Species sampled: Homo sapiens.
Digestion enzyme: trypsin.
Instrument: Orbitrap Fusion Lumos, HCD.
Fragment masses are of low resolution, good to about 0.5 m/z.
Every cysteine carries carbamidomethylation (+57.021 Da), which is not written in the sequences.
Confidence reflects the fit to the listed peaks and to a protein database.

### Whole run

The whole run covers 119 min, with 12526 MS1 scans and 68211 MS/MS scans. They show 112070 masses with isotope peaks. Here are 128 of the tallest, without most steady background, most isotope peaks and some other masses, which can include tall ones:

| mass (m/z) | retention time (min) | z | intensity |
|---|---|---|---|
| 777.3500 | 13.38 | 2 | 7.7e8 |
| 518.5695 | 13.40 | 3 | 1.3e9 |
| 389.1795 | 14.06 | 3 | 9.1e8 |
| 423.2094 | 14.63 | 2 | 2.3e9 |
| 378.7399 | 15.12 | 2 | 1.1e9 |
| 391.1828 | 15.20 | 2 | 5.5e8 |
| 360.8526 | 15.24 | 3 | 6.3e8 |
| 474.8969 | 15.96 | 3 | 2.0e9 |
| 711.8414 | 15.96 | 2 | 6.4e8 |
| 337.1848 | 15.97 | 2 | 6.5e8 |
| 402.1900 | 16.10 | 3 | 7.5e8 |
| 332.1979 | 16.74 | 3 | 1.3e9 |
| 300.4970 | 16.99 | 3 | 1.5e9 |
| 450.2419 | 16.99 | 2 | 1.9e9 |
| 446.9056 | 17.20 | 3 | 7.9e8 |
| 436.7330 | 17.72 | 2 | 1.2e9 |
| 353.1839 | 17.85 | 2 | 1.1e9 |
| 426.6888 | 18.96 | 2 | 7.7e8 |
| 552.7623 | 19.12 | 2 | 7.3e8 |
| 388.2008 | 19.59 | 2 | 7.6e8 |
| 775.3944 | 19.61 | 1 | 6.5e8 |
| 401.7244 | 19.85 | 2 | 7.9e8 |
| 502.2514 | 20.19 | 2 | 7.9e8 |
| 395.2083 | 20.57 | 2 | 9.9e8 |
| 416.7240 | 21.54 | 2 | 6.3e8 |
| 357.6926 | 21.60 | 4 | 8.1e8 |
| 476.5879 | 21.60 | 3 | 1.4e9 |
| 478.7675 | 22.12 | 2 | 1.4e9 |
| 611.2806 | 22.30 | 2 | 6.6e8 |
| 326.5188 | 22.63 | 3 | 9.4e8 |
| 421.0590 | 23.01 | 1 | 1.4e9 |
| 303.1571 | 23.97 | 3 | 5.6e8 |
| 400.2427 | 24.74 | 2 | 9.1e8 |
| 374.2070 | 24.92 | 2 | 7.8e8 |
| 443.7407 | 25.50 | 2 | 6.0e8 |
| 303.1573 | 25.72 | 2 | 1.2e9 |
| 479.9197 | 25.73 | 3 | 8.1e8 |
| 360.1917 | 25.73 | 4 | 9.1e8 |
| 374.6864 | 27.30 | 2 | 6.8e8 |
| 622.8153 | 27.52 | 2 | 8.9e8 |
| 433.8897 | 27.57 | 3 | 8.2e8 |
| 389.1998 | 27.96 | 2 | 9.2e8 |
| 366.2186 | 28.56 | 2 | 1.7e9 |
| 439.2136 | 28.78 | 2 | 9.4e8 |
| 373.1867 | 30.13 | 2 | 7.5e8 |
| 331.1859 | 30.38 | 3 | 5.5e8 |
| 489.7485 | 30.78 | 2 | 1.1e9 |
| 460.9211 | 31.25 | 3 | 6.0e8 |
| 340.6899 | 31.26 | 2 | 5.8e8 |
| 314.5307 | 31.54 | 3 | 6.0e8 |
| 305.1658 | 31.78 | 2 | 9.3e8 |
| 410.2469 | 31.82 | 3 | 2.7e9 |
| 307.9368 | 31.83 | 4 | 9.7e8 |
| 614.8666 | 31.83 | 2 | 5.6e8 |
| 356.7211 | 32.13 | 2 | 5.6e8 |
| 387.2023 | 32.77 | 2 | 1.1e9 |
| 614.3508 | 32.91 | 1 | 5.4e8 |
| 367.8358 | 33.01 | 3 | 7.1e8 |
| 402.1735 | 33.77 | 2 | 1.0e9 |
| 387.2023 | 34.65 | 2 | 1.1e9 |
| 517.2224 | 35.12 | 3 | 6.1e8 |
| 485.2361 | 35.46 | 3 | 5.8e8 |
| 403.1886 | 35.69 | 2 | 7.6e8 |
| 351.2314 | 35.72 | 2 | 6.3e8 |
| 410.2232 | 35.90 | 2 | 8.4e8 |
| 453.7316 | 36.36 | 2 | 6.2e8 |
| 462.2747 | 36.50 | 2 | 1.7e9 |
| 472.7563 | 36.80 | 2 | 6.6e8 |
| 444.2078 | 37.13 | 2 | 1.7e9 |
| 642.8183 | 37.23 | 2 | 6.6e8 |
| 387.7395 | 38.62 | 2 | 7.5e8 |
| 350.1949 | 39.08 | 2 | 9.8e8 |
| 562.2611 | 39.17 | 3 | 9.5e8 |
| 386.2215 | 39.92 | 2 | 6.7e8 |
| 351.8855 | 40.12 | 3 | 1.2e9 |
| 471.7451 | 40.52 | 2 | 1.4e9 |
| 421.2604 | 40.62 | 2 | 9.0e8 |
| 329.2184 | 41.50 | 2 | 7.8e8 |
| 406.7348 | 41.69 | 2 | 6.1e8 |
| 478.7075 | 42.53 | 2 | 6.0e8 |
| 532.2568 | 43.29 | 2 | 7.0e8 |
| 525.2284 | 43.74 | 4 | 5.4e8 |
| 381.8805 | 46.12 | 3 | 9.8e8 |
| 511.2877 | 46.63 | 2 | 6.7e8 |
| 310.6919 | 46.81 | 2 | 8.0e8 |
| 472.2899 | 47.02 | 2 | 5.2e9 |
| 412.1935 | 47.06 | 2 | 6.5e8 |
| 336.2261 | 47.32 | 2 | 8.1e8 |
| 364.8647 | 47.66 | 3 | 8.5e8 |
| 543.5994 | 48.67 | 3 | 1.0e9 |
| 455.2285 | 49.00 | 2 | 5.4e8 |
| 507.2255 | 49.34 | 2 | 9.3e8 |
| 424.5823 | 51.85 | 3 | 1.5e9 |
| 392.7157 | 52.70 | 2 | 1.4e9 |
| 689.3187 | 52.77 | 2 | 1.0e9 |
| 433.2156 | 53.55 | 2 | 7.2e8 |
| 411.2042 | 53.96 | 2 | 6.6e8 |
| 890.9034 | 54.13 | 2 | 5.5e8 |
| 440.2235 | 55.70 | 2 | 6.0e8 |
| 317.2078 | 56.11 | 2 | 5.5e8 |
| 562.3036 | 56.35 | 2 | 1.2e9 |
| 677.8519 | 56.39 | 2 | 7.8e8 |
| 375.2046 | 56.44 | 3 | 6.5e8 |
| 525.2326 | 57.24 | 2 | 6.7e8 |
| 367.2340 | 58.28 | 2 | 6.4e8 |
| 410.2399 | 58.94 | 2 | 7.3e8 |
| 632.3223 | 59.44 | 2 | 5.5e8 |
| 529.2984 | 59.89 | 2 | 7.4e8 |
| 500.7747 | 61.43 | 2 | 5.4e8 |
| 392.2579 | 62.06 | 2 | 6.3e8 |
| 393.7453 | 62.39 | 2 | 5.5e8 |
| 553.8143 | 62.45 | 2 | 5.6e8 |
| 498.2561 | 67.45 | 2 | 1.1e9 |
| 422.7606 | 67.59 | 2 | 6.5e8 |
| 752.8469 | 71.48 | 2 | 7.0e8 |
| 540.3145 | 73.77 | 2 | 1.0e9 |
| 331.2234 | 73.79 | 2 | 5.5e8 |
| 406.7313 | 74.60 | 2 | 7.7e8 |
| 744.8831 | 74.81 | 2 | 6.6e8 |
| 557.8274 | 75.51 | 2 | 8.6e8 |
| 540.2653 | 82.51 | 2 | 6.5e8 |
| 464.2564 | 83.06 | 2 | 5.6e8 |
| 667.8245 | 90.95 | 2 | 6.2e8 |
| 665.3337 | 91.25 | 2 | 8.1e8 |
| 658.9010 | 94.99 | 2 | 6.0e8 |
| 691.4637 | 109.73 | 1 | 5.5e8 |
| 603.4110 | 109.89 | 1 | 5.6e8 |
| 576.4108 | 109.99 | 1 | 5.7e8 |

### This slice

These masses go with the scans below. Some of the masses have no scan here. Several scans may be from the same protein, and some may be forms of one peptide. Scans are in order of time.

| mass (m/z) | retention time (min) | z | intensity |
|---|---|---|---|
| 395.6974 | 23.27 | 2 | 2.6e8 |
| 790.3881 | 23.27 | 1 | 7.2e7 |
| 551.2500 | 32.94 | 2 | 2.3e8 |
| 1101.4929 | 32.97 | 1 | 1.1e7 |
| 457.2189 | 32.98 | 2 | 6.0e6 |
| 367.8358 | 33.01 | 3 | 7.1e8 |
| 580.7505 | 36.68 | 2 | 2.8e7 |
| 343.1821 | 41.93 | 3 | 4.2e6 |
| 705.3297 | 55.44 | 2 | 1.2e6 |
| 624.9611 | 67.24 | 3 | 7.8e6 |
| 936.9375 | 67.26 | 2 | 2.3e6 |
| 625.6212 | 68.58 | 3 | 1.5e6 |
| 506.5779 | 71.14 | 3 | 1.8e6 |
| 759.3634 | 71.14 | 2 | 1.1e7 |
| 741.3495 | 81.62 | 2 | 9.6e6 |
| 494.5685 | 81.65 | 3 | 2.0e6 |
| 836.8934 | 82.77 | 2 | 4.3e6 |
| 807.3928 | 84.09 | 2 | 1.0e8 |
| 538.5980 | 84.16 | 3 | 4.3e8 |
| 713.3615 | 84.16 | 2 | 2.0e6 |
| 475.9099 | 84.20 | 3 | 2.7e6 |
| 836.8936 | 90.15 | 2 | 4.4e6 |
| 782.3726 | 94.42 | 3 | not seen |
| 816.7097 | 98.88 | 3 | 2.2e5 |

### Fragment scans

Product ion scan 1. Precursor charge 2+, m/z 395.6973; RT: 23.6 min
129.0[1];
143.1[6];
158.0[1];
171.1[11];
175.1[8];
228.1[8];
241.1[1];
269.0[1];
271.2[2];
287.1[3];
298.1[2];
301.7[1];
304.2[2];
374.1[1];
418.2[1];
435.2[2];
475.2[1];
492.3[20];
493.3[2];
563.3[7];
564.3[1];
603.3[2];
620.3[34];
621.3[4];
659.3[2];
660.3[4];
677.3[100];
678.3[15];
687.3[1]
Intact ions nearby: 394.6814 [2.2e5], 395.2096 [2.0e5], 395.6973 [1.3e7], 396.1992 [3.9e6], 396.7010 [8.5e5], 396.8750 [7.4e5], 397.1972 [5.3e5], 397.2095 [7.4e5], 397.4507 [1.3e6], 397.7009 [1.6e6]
Assigned peaks: y1 at 175.1, y2 at 304.2, y3 at 435.2, y4 at 492.3, y5 at 563.3, y6 at 620.3, y7 at 677.3, b2 at 171.1, b3 at 228.1, y2-NH3 at 287.1, y7-NH3 at 660.3, a2 at 143.1, a4 at 271.2, y4 isotope at 493.3, y5 isotope at 564.3, y6 isotope at 621.3, y7 isotope at 678.3
Suggested sequence: LGGAGMER, probability 99%

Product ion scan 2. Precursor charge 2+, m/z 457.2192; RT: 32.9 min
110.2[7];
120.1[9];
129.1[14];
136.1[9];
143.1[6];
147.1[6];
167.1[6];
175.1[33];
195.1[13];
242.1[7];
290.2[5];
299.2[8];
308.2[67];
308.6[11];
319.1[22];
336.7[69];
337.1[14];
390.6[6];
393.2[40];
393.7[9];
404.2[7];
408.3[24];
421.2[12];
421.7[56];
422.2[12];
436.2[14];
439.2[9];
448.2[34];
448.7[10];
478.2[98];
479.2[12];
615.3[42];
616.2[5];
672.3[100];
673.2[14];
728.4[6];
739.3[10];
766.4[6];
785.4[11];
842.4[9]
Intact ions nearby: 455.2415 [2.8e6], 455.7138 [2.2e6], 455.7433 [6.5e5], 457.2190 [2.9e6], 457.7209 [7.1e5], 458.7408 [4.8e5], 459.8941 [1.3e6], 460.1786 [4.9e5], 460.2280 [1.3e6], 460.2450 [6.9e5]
Assigned peaks: y1 at 175.1, y2 at 290.2, y3 at 421.2, y4 at 478.2, y5 at 615.3, y5 2+ at 308.2, y6 at 672.3, y6 2+ at 336.7, y7 at 785.4, y7 2+ at 393.2, y8 at 842.4, y8 2+ at 421.7, b2 at 129.1, b3 at 242.1, b4 at 299.2, b5 at 436.2, b8 at 739.3, y3-NH3 at 404.2, a5 at 408.3, prec-H2O 2+ at 448.2, immonium H at 110.2, y4 isotope at 479.2, y5 isotope at 616.2, y6 isotope at 673.2
Suggested sequence: AGLGHGMDR, probability 99%

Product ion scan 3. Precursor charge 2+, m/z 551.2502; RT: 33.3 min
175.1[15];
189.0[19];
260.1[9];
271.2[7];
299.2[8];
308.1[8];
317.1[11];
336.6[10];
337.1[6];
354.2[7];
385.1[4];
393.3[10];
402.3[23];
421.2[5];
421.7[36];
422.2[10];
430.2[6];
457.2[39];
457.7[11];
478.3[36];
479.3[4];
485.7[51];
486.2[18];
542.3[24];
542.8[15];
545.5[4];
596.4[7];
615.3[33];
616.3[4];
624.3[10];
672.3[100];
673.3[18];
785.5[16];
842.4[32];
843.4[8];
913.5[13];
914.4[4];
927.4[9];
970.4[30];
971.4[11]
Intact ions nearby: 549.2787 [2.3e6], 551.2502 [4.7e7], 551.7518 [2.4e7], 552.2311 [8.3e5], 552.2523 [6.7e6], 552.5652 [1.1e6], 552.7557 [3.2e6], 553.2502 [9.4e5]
Relative to scan 2, the neutral mass is about 188.06 Da heavier. The peaks in common include scan 2's y5, y5 2+, y6, y6 2+, y7, y7 2+, y8 and y8 2+. Shifted by that mass: scan 2's b2 to 317.1 (b4 here), b3 to 430.2 (b5 here), b5 to 624.3 (b7 here), b8 to 927.4 (b10 here).
Assigned peaks: y1 at 175.1, y3 at 421.2, y4 at 478.3, y5 at 615.3, y5 2+ at 308.1, y6 at 672.3, y6 2+ at 336.6, y7 at 785.5, y7 2+ at 393.3, y8 at 842.4, y8 2+ at 421.7, y9 at 913.5, y9 2+ at 457.2, y10 at 970.4, y10 2+ at 485.7, b2 at 189.0, b3 at 260.1, b4 at 317.1, b5 at 430.2, b7 at 624.3, b10 at 927.4, b4-H2O at 299.2, a5 at 402.3, a7 at 596.4, prec-H2O 2+ at 542.3, y4 isotope at 479.3, y5 isotope at 616.3, y6 isotope at 673.3, y8 isotope at 843.4, y9 isotope at 914.4, y10 isotope at 971.4
Suggested sequence: MGAGLGHGMDR, probability 99%

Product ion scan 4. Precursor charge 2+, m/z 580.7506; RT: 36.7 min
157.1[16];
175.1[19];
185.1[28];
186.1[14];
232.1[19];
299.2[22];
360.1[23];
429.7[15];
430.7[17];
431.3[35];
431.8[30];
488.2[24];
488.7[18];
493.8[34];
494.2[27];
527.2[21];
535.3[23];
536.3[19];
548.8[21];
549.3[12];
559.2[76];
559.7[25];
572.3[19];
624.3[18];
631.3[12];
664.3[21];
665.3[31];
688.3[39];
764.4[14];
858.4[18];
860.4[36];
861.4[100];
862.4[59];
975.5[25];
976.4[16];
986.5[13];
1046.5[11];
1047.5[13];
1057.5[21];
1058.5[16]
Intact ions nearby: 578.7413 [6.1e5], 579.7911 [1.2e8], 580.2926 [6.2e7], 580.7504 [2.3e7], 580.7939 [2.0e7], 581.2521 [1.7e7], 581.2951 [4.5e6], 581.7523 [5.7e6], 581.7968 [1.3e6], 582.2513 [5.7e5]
Assigned peaks: y4 at 494.2, y5 at 631.3, y6 at 688.3, y8 at 858.4, y8 2+ at 429.7, y10 at 986.5, b2 at 232.1, b4 at 360.1, y1-H2O at 157.1, b1 or y1 at 175.1, y10 2+ or b10 2+ at 493.8
Suggested sequence: [Carbamyl]-MGAGLGHGM[Oxidation]DR, probability 80% or something unlisted, probability 20%

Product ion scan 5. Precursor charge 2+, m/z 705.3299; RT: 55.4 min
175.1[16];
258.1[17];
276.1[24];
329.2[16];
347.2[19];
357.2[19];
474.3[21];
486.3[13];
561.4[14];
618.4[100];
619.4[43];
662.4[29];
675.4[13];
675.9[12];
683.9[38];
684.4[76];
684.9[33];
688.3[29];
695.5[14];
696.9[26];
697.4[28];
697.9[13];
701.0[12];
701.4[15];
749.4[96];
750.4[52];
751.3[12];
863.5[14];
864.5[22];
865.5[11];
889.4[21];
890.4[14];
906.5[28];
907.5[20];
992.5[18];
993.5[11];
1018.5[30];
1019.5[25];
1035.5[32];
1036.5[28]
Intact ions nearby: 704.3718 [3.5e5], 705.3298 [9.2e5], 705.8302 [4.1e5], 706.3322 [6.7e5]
Assigned peaks: y1 at 175.1, y4 at 474.3, y5 at 561.4, y6 at 618.4, y7 at 749.4, y8 at 906.5, y9 at 1035.5, b3 at 276.1, y8-NH3 at 889.4, y9-NH3 at 1018.5, b3-H2O at 258.1, b4-H2O at 357.2, b5-H2O at 486.3, a4 at 347.2, y6 isotope at 619.4, y7 isotope at 750.4, y8-NH3 isotope at 890.4, y8 isotope at 907.5
Suggested sequence: MGSVER[Deamidated]MGSGIER, probability 90%

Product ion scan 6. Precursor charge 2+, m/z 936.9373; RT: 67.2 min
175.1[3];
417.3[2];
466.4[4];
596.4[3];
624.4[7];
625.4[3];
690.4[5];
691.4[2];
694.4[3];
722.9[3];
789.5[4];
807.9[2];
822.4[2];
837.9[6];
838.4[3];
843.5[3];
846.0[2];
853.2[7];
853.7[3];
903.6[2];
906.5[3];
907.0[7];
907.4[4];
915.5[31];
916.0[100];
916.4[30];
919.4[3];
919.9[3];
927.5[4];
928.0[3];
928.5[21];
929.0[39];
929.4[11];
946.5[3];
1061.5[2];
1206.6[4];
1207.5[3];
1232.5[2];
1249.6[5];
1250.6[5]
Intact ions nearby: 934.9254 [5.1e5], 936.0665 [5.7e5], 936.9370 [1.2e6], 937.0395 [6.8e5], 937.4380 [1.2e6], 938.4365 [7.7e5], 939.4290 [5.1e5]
Assigned peaks: y1 at 175.1, y3 at 417.3, y6 at 690.4, y7 at 789.5, y8 at 946.5, y9 at 1061.5, y11 at 1249.6, b7 at 624.4, b10 at 927.5, y11-NH3 at 1232.5, a7 at 596.4, prec-H2O 2+ at 928.0, y6 isotope at 691.4, y11 isotope at 1250.6
Suggested sequence: MGAGLGHGMDR[Deamidated]VGSEIER, probability 40% or something unlisted, probability 60%

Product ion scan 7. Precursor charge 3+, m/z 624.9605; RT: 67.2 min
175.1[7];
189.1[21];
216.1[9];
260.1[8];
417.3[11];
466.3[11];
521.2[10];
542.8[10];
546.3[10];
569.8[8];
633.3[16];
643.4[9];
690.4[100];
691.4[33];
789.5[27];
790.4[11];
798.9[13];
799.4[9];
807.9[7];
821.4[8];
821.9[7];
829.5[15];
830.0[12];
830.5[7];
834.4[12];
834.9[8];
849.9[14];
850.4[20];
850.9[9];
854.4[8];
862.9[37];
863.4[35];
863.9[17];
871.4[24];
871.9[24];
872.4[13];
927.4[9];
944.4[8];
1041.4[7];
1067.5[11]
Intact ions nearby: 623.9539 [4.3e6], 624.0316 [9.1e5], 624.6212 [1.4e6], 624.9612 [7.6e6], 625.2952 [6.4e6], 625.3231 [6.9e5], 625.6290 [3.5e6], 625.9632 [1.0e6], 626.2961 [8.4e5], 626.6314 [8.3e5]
Compared with scan 3, this peptide measures about 771.37 Da heavier. The peaks in common include scan 3's b2, b3, b10 and y1.
Assigned peaks: y1 at 175.1, y3 at 417.3, y4 at 546.3, y5 at 633.3, y6 at 690.4, y7 at 789.5, y17 2+ at 871.9, b2 at 189.1, b3 at 260.1, b10 at 927.4, b11 2+ at 542.8, b17 2+ at 850.4, b11-NH3 at 1067.5, y15-NH3 2+ or y15-H2O 2+ at 798.9, y6 isotope at 691.4, y7 isotope at 790.4
Suggested sequence: MGAGLGHGMDR[Deamidated]VGSEIER, probability 90%

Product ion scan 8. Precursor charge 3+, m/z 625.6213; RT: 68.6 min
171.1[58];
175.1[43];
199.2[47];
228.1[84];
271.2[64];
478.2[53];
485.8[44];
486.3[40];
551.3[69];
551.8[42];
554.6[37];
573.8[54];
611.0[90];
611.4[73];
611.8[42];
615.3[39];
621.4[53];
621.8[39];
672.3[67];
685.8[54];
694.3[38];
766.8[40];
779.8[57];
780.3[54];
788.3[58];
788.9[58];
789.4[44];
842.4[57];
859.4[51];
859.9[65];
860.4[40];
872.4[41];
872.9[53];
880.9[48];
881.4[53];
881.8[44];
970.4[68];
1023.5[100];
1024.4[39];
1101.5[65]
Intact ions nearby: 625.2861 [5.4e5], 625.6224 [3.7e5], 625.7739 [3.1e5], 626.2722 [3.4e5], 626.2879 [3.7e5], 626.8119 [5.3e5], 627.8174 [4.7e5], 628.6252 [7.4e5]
Assigned peaks: y1 at 175.1, y4 at 478.2, y5 at 615.3, y6 at 672.3, y8 at 842.4, y10 at 970.4, y10 2+ at 485.8, y11 at 1101.5, y11 2+ at 551.3, y13 2+ at 694.3, y15 2+ at 788.3, y18 2+ at 880.9, b2 at 171.1, b3 at 228.1
Suggested sequence: LGGAGMERMGAGLGHGMDR at M+2, probability 90%

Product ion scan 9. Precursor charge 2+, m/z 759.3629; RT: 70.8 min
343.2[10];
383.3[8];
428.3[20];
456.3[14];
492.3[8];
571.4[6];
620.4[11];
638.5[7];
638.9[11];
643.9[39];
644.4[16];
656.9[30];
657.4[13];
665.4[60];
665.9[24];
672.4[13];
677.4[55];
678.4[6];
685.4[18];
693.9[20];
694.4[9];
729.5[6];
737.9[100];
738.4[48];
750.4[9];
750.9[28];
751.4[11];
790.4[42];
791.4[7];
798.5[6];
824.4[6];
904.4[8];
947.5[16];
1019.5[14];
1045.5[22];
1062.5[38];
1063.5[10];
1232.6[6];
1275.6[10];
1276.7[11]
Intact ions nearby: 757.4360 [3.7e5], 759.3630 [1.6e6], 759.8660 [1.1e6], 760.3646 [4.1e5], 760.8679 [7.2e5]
Against scan 1, this peptide measures about 727.33 Da heavier. Recurring here: scan 1's y4, y6 and y7.
Assigned peaks: y4 at 492.3, y6 at 620.4, y7 at 677.4, y8 at 790.4, y9 at 947.5, y10 at 1062.5, y12 at 1232.6, y13 2+ at 665.4, y14 2+ at 693.9, b4 at 343.2, b5 at 456.3, b6 at 571.4, b14 2+ at 672.4, y10-NH3 at 1045.5, b8-NH3 at 824.4, a5 at 428.3, prec-H2O 2+ at 750.4, y7 isotope at 678.4, y8 isotope at 791.4, y10 isotope at 1063.5
Suggested sequence: MGPGIDR[Deamidated]LGGAGMER, probability 90%

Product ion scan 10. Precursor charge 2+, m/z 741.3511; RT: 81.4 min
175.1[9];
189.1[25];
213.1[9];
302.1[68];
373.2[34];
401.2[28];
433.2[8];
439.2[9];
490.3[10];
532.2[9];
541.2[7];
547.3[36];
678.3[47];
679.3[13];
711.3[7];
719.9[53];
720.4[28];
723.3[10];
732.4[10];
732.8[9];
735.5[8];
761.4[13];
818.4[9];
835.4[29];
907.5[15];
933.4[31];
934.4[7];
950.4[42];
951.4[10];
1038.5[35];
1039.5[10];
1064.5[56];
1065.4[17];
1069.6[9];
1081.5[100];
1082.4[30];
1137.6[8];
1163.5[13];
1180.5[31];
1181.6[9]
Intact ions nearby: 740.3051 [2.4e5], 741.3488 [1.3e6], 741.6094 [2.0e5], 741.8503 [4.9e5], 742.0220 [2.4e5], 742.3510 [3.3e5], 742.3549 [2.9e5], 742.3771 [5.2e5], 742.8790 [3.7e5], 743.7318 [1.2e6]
Assigned peaks: y1 at 175.1, y4 at 490.3, y5 at 547.3, y6 at 678.3, y7 at 835.4, y8 at 950.4, y9 at 1081.5, y9 2+ at 541.2, y10 at 1180.5, b2 at 189.1, b3 at 302.1, b4 at 401.2, b5 at 532.2, y7-NH3 at 818.4, y8-NH3 at 933.4, y9-NH3 at 1064.5, y10-NH3 at 1163.5, a4 at 373.2, prec-H2O 2+ at 732.4, y6 isotope at 679.3, y8-NH3 isotope at 934.4, y8 isotope at 951.4, y9-NH3 isotope at 1065.4, y9 isotope at 1082.4, y10 isotope at 1181.6
Suggested sequence: MGLVMDR[Deamidated]MGSVER, probability 90%

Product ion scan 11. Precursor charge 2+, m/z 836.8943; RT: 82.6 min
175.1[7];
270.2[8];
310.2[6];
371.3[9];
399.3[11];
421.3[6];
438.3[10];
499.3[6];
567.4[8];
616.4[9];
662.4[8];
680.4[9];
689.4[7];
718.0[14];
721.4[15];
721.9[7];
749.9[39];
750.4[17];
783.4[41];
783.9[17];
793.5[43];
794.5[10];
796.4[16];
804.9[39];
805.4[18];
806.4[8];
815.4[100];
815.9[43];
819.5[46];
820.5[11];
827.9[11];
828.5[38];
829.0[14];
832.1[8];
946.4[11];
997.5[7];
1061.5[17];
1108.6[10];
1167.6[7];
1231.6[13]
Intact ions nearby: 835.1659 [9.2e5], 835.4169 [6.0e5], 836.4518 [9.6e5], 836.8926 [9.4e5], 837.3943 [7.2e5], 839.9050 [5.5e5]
Assigned peaks: y6 at 662.4, y8 at 946.4, y9 at 1061.5, y11 at 1231.6, y11 2+ at 616.4, y13 2+ at 721.4, b5 at 499.3, y3-H2O at 399.3, y14 2+ or b14 2+ at 749.9, prec-H2O 2+ at 827.9
Suggested sequence: [Carbamyl]-MGPLGLDHM[Oxidation]ASSIER, probability 50% or [Carbamyl]-MGPLGLDH[Oxidation]MASSIER, probability 30% or something unlisted, probability 20%

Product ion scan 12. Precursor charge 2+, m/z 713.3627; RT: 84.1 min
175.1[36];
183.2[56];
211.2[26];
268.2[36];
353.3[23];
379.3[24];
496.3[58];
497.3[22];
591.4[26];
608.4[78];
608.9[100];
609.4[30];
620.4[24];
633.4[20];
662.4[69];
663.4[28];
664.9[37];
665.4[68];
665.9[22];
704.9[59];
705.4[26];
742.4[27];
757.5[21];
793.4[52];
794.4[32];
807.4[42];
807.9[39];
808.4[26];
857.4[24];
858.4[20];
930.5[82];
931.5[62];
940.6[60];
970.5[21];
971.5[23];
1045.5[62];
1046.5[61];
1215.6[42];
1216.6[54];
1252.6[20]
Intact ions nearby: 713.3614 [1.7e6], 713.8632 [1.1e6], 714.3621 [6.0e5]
Assigned peaks: y1 at 175.1, y5 at 591.4, y6 at 662.4, y7 at 793.4, y8 at 930.5, y9 at 1045.5, y11 at 1215.6, y11 2+ at 608.4, y12 2+ at 664.9, b2 at 211.2, b3 at 268.2, b5 at 496.3, b6 at 633.4, a2 at 183.2, a4 at 353.3, b5 isotope at 497.3, y6 isotope at 663.4, y7 isotope at 794.4, y8 isotope at 931.5
Suggested sequence: PLGLDHMASSIER, probability 99%

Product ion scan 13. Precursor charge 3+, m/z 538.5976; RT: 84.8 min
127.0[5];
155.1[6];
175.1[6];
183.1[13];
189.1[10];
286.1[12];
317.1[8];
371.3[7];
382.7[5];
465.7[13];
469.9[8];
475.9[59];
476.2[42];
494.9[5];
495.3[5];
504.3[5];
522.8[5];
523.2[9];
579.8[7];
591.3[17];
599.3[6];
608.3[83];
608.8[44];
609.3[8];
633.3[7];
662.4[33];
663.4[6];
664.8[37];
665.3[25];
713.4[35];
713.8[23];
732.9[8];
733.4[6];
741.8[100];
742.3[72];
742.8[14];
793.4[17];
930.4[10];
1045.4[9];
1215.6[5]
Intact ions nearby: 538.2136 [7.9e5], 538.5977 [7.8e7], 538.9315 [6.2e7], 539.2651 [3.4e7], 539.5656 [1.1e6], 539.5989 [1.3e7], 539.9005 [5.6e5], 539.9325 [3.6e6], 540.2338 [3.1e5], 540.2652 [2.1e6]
Relative to scan 12, the neutral mass is about 188.06 Da heavier. The two peak together, so the shorter may have broken off the longer in the ion source. The peaks in common include that scan's y5, y6, y7, y8, y9, y11, y11 2+ and y12 2+.
Assigned peaks: y1 at 175.1, y4 at 504.3, y5 at 591.3, y6 at 662.4, y7 at 793.4, y8 at 930.4, y8 2+ at 465.7, y9 at 1045.4, y9 2+ at 523.2, y10 2+ at 579.8, y11 at 1215.6, y11 2+ at 608.3, y12 2+ at 664.8, y13 2+ at 713.4, y13 3+ at 475.9, y14 2+ at 741.8, y14 3+ at 494.9, b2 at 189.1, b3 at 286.1, y13-H2O 3+ at 469.9, y14-H2O 2+ at 732.9, a4 at 371.3, y6 isotope at 663.4
Suggested sequence: MGPLGLDHMASSIER, probability 99%

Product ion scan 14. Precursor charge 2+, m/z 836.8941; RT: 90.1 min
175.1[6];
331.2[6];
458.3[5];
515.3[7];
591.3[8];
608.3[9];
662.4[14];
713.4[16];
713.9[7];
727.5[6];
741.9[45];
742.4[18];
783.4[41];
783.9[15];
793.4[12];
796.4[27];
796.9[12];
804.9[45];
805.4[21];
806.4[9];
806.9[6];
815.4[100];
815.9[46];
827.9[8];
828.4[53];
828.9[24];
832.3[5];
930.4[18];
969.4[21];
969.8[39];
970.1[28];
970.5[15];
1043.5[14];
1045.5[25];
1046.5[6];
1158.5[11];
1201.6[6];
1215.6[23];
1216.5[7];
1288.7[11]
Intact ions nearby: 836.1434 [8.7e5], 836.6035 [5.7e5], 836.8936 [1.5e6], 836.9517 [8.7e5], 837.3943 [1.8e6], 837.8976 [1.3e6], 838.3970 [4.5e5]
Relative to scan 13, the neutral mass is about 59.00 Da heavier. The peaks in common include scan 13's y6, y7, y8, y9, y11, y11 2+, y13 2+ and y14 2+.
Assigned peaks: y1 at 175.1, y5 at 591.3, y6 at 662.4, y7 at 793.4, y8 at 930.4, y9 at 1045.5, y10 at 1158.5, y11 at 1215.6, y11 2+ at 608.3, y13 2+ at 713.4, y14 2+ at 741.9, b4 at 458.3, b5 at 515.3, prec-H2O 2+ at 828.4, y9 isotope at 1046.5, y11 isotope at 1216.5
Suggested sequence: [Carbamyl]-M[Oxidation]GPLGLDHMASSIER, probability 90%

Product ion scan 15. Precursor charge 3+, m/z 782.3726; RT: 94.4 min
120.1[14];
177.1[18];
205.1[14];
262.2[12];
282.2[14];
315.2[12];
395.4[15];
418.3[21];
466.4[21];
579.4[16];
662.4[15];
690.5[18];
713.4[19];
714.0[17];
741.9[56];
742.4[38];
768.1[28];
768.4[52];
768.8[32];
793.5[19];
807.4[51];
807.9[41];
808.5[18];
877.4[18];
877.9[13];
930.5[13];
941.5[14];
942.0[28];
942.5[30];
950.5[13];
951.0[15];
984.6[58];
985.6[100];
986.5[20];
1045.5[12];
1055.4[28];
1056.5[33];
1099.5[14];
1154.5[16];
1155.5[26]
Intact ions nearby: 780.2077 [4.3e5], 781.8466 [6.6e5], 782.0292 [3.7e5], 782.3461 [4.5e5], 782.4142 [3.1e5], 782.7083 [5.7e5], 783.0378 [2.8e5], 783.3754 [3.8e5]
Assigned peaks: y6 at 662.4, y7 at 793.5, y8 at 930.5, y9 at 1045.5, y13 2+ at 713.4, y14 2+ at 741.9, y15 2+ at 807.4, y17 2+ at 950.5, b17 2+ at 877.9, y17-H2O 2+ at 941.5, b4-H2O at 315.2, b15-H2O 2+ at 768.1
Suggested sequence: MGSGIER[Deamidated]MGPLGLDHMASSIER, probability 40% or something unlisted, probability 60%

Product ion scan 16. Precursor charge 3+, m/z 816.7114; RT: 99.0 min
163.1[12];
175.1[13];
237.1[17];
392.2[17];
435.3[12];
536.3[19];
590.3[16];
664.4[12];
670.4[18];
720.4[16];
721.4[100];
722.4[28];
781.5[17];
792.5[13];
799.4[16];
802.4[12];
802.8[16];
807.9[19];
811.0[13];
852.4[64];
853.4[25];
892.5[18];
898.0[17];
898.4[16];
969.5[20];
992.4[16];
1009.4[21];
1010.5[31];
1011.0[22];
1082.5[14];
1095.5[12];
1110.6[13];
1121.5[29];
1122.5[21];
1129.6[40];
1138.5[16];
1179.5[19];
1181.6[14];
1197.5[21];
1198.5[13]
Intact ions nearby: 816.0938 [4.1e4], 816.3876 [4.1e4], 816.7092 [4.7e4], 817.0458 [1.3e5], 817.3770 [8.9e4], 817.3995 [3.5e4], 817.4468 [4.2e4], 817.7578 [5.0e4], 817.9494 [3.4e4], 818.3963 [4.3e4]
Assigned peaks: y1 at 175.1, y3 at 435.3, y4 at 536.3, y5 at 664.4, y6 at 721.4, y7 at 852.4, y8 at 1009.4, y9 at 1138.5, b11 at 1110.6, b12 at 1197.5, b14 2+ at 720.4, y8-NH3 at 992.4, b12-H2O at 1179.5, y9-NH3 or y20-H2O 2+ at 1121.5, prec-H2O 3+ at 811.0, y6 isotope at 722.4, y7 isotope at 853.4, b12 isotope at 1198.5
Suggested sequence: MGPLGLDHMASSIER[Deamidated]MGQTMER, probability 40% or something unlisted, probability 60%

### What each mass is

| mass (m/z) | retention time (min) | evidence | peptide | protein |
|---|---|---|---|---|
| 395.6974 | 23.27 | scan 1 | LGGAGMER | HNRNPM |
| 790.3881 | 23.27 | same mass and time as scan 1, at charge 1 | LGGAGMER | HNRNPM |
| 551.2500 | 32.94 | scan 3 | MGAGLGHGMDR | HNRNPM |
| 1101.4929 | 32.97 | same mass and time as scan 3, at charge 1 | MGAGLGHGMDR | HNRNPM |
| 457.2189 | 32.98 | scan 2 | AGLGHGMDR | HNRNPM |
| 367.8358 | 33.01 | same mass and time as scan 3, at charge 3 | MGAGLGHGMDR | HNRNPM |
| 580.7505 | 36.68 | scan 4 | [Carbamyl]-MGAGLGHGM[Oxidation]DR (uncertain) | HNRNPM, if the peptide is right |
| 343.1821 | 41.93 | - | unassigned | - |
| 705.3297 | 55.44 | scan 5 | MGSVER[Deamidated]MGSGIER | HNRNPM |
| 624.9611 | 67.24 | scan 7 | MGAGLGHGMDR[Deamidated]VGSEIER | HNRNPM |
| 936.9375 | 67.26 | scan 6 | MGAGLGHGMDR[Deamidated]VGSEIER (only a guess) | HNRNPM, if the peptide is right |
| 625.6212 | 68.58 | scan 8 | LGGAGMERMGAGLGHGMDR at M+2 | HNRNPM |
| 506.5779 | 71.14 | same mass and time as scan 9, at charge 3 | MGPGIDR[Deamidated]LGGAGMER | HNRNPM |
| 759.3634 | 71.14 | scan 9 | MGPGIDR[Deamidated]LGGAGMER | HNRNPM |
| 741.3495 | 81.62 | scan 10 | MGLVMDR[Deamidated]MGSVER | HNRNPM |
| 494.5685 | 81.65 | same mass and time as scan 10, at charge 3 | MGLVMDR[Deamidated]MGSVER | HNRNPM |
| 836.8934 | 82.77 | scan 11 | [Carbamyl]-MGPLGLDHM[Oxidation]ASSIER (site uncertain) | HNRNPM |
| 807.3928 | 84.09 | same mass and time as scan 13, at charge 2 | MGPLGLDHMASSIER | HNRNPM |
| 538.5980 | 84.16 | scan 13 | MGPLGLDHMASSIER | HNRNPM |
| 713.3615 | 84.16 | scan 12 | PLGLDHMASSIER | HNRNPM |
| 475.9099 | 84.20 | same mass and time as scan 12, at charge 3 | PLGLDHMASSIER | HNRNPM |
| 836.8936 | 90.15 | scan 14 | [Carbamyl]-M[Oxidation]GPLGLDHMASSIER | HNRNPM |
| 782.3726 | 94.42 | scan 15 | MGSGIER[Deamidated]MGPLGLDHMASSIER (only a guess) | HNRNPM, if the peptide is right |
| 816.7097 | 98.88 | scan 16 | MGPLGLDHMASSIER[Deamidated]MGQTMER (only a guess) | HNRNPM, if the peptide is right |

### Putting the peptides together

- Scans 1, 2, 3, 5, 7, 8, 9, 10, 11, 12, 13 and 14: 10 peptides of Heterogeneous nuclear ribonucleoprotein M (HNRNPM, P52272). These scans cover residues 404-471 of its 730 residues. Scans 4, 6, 15 and 16 may belong here too.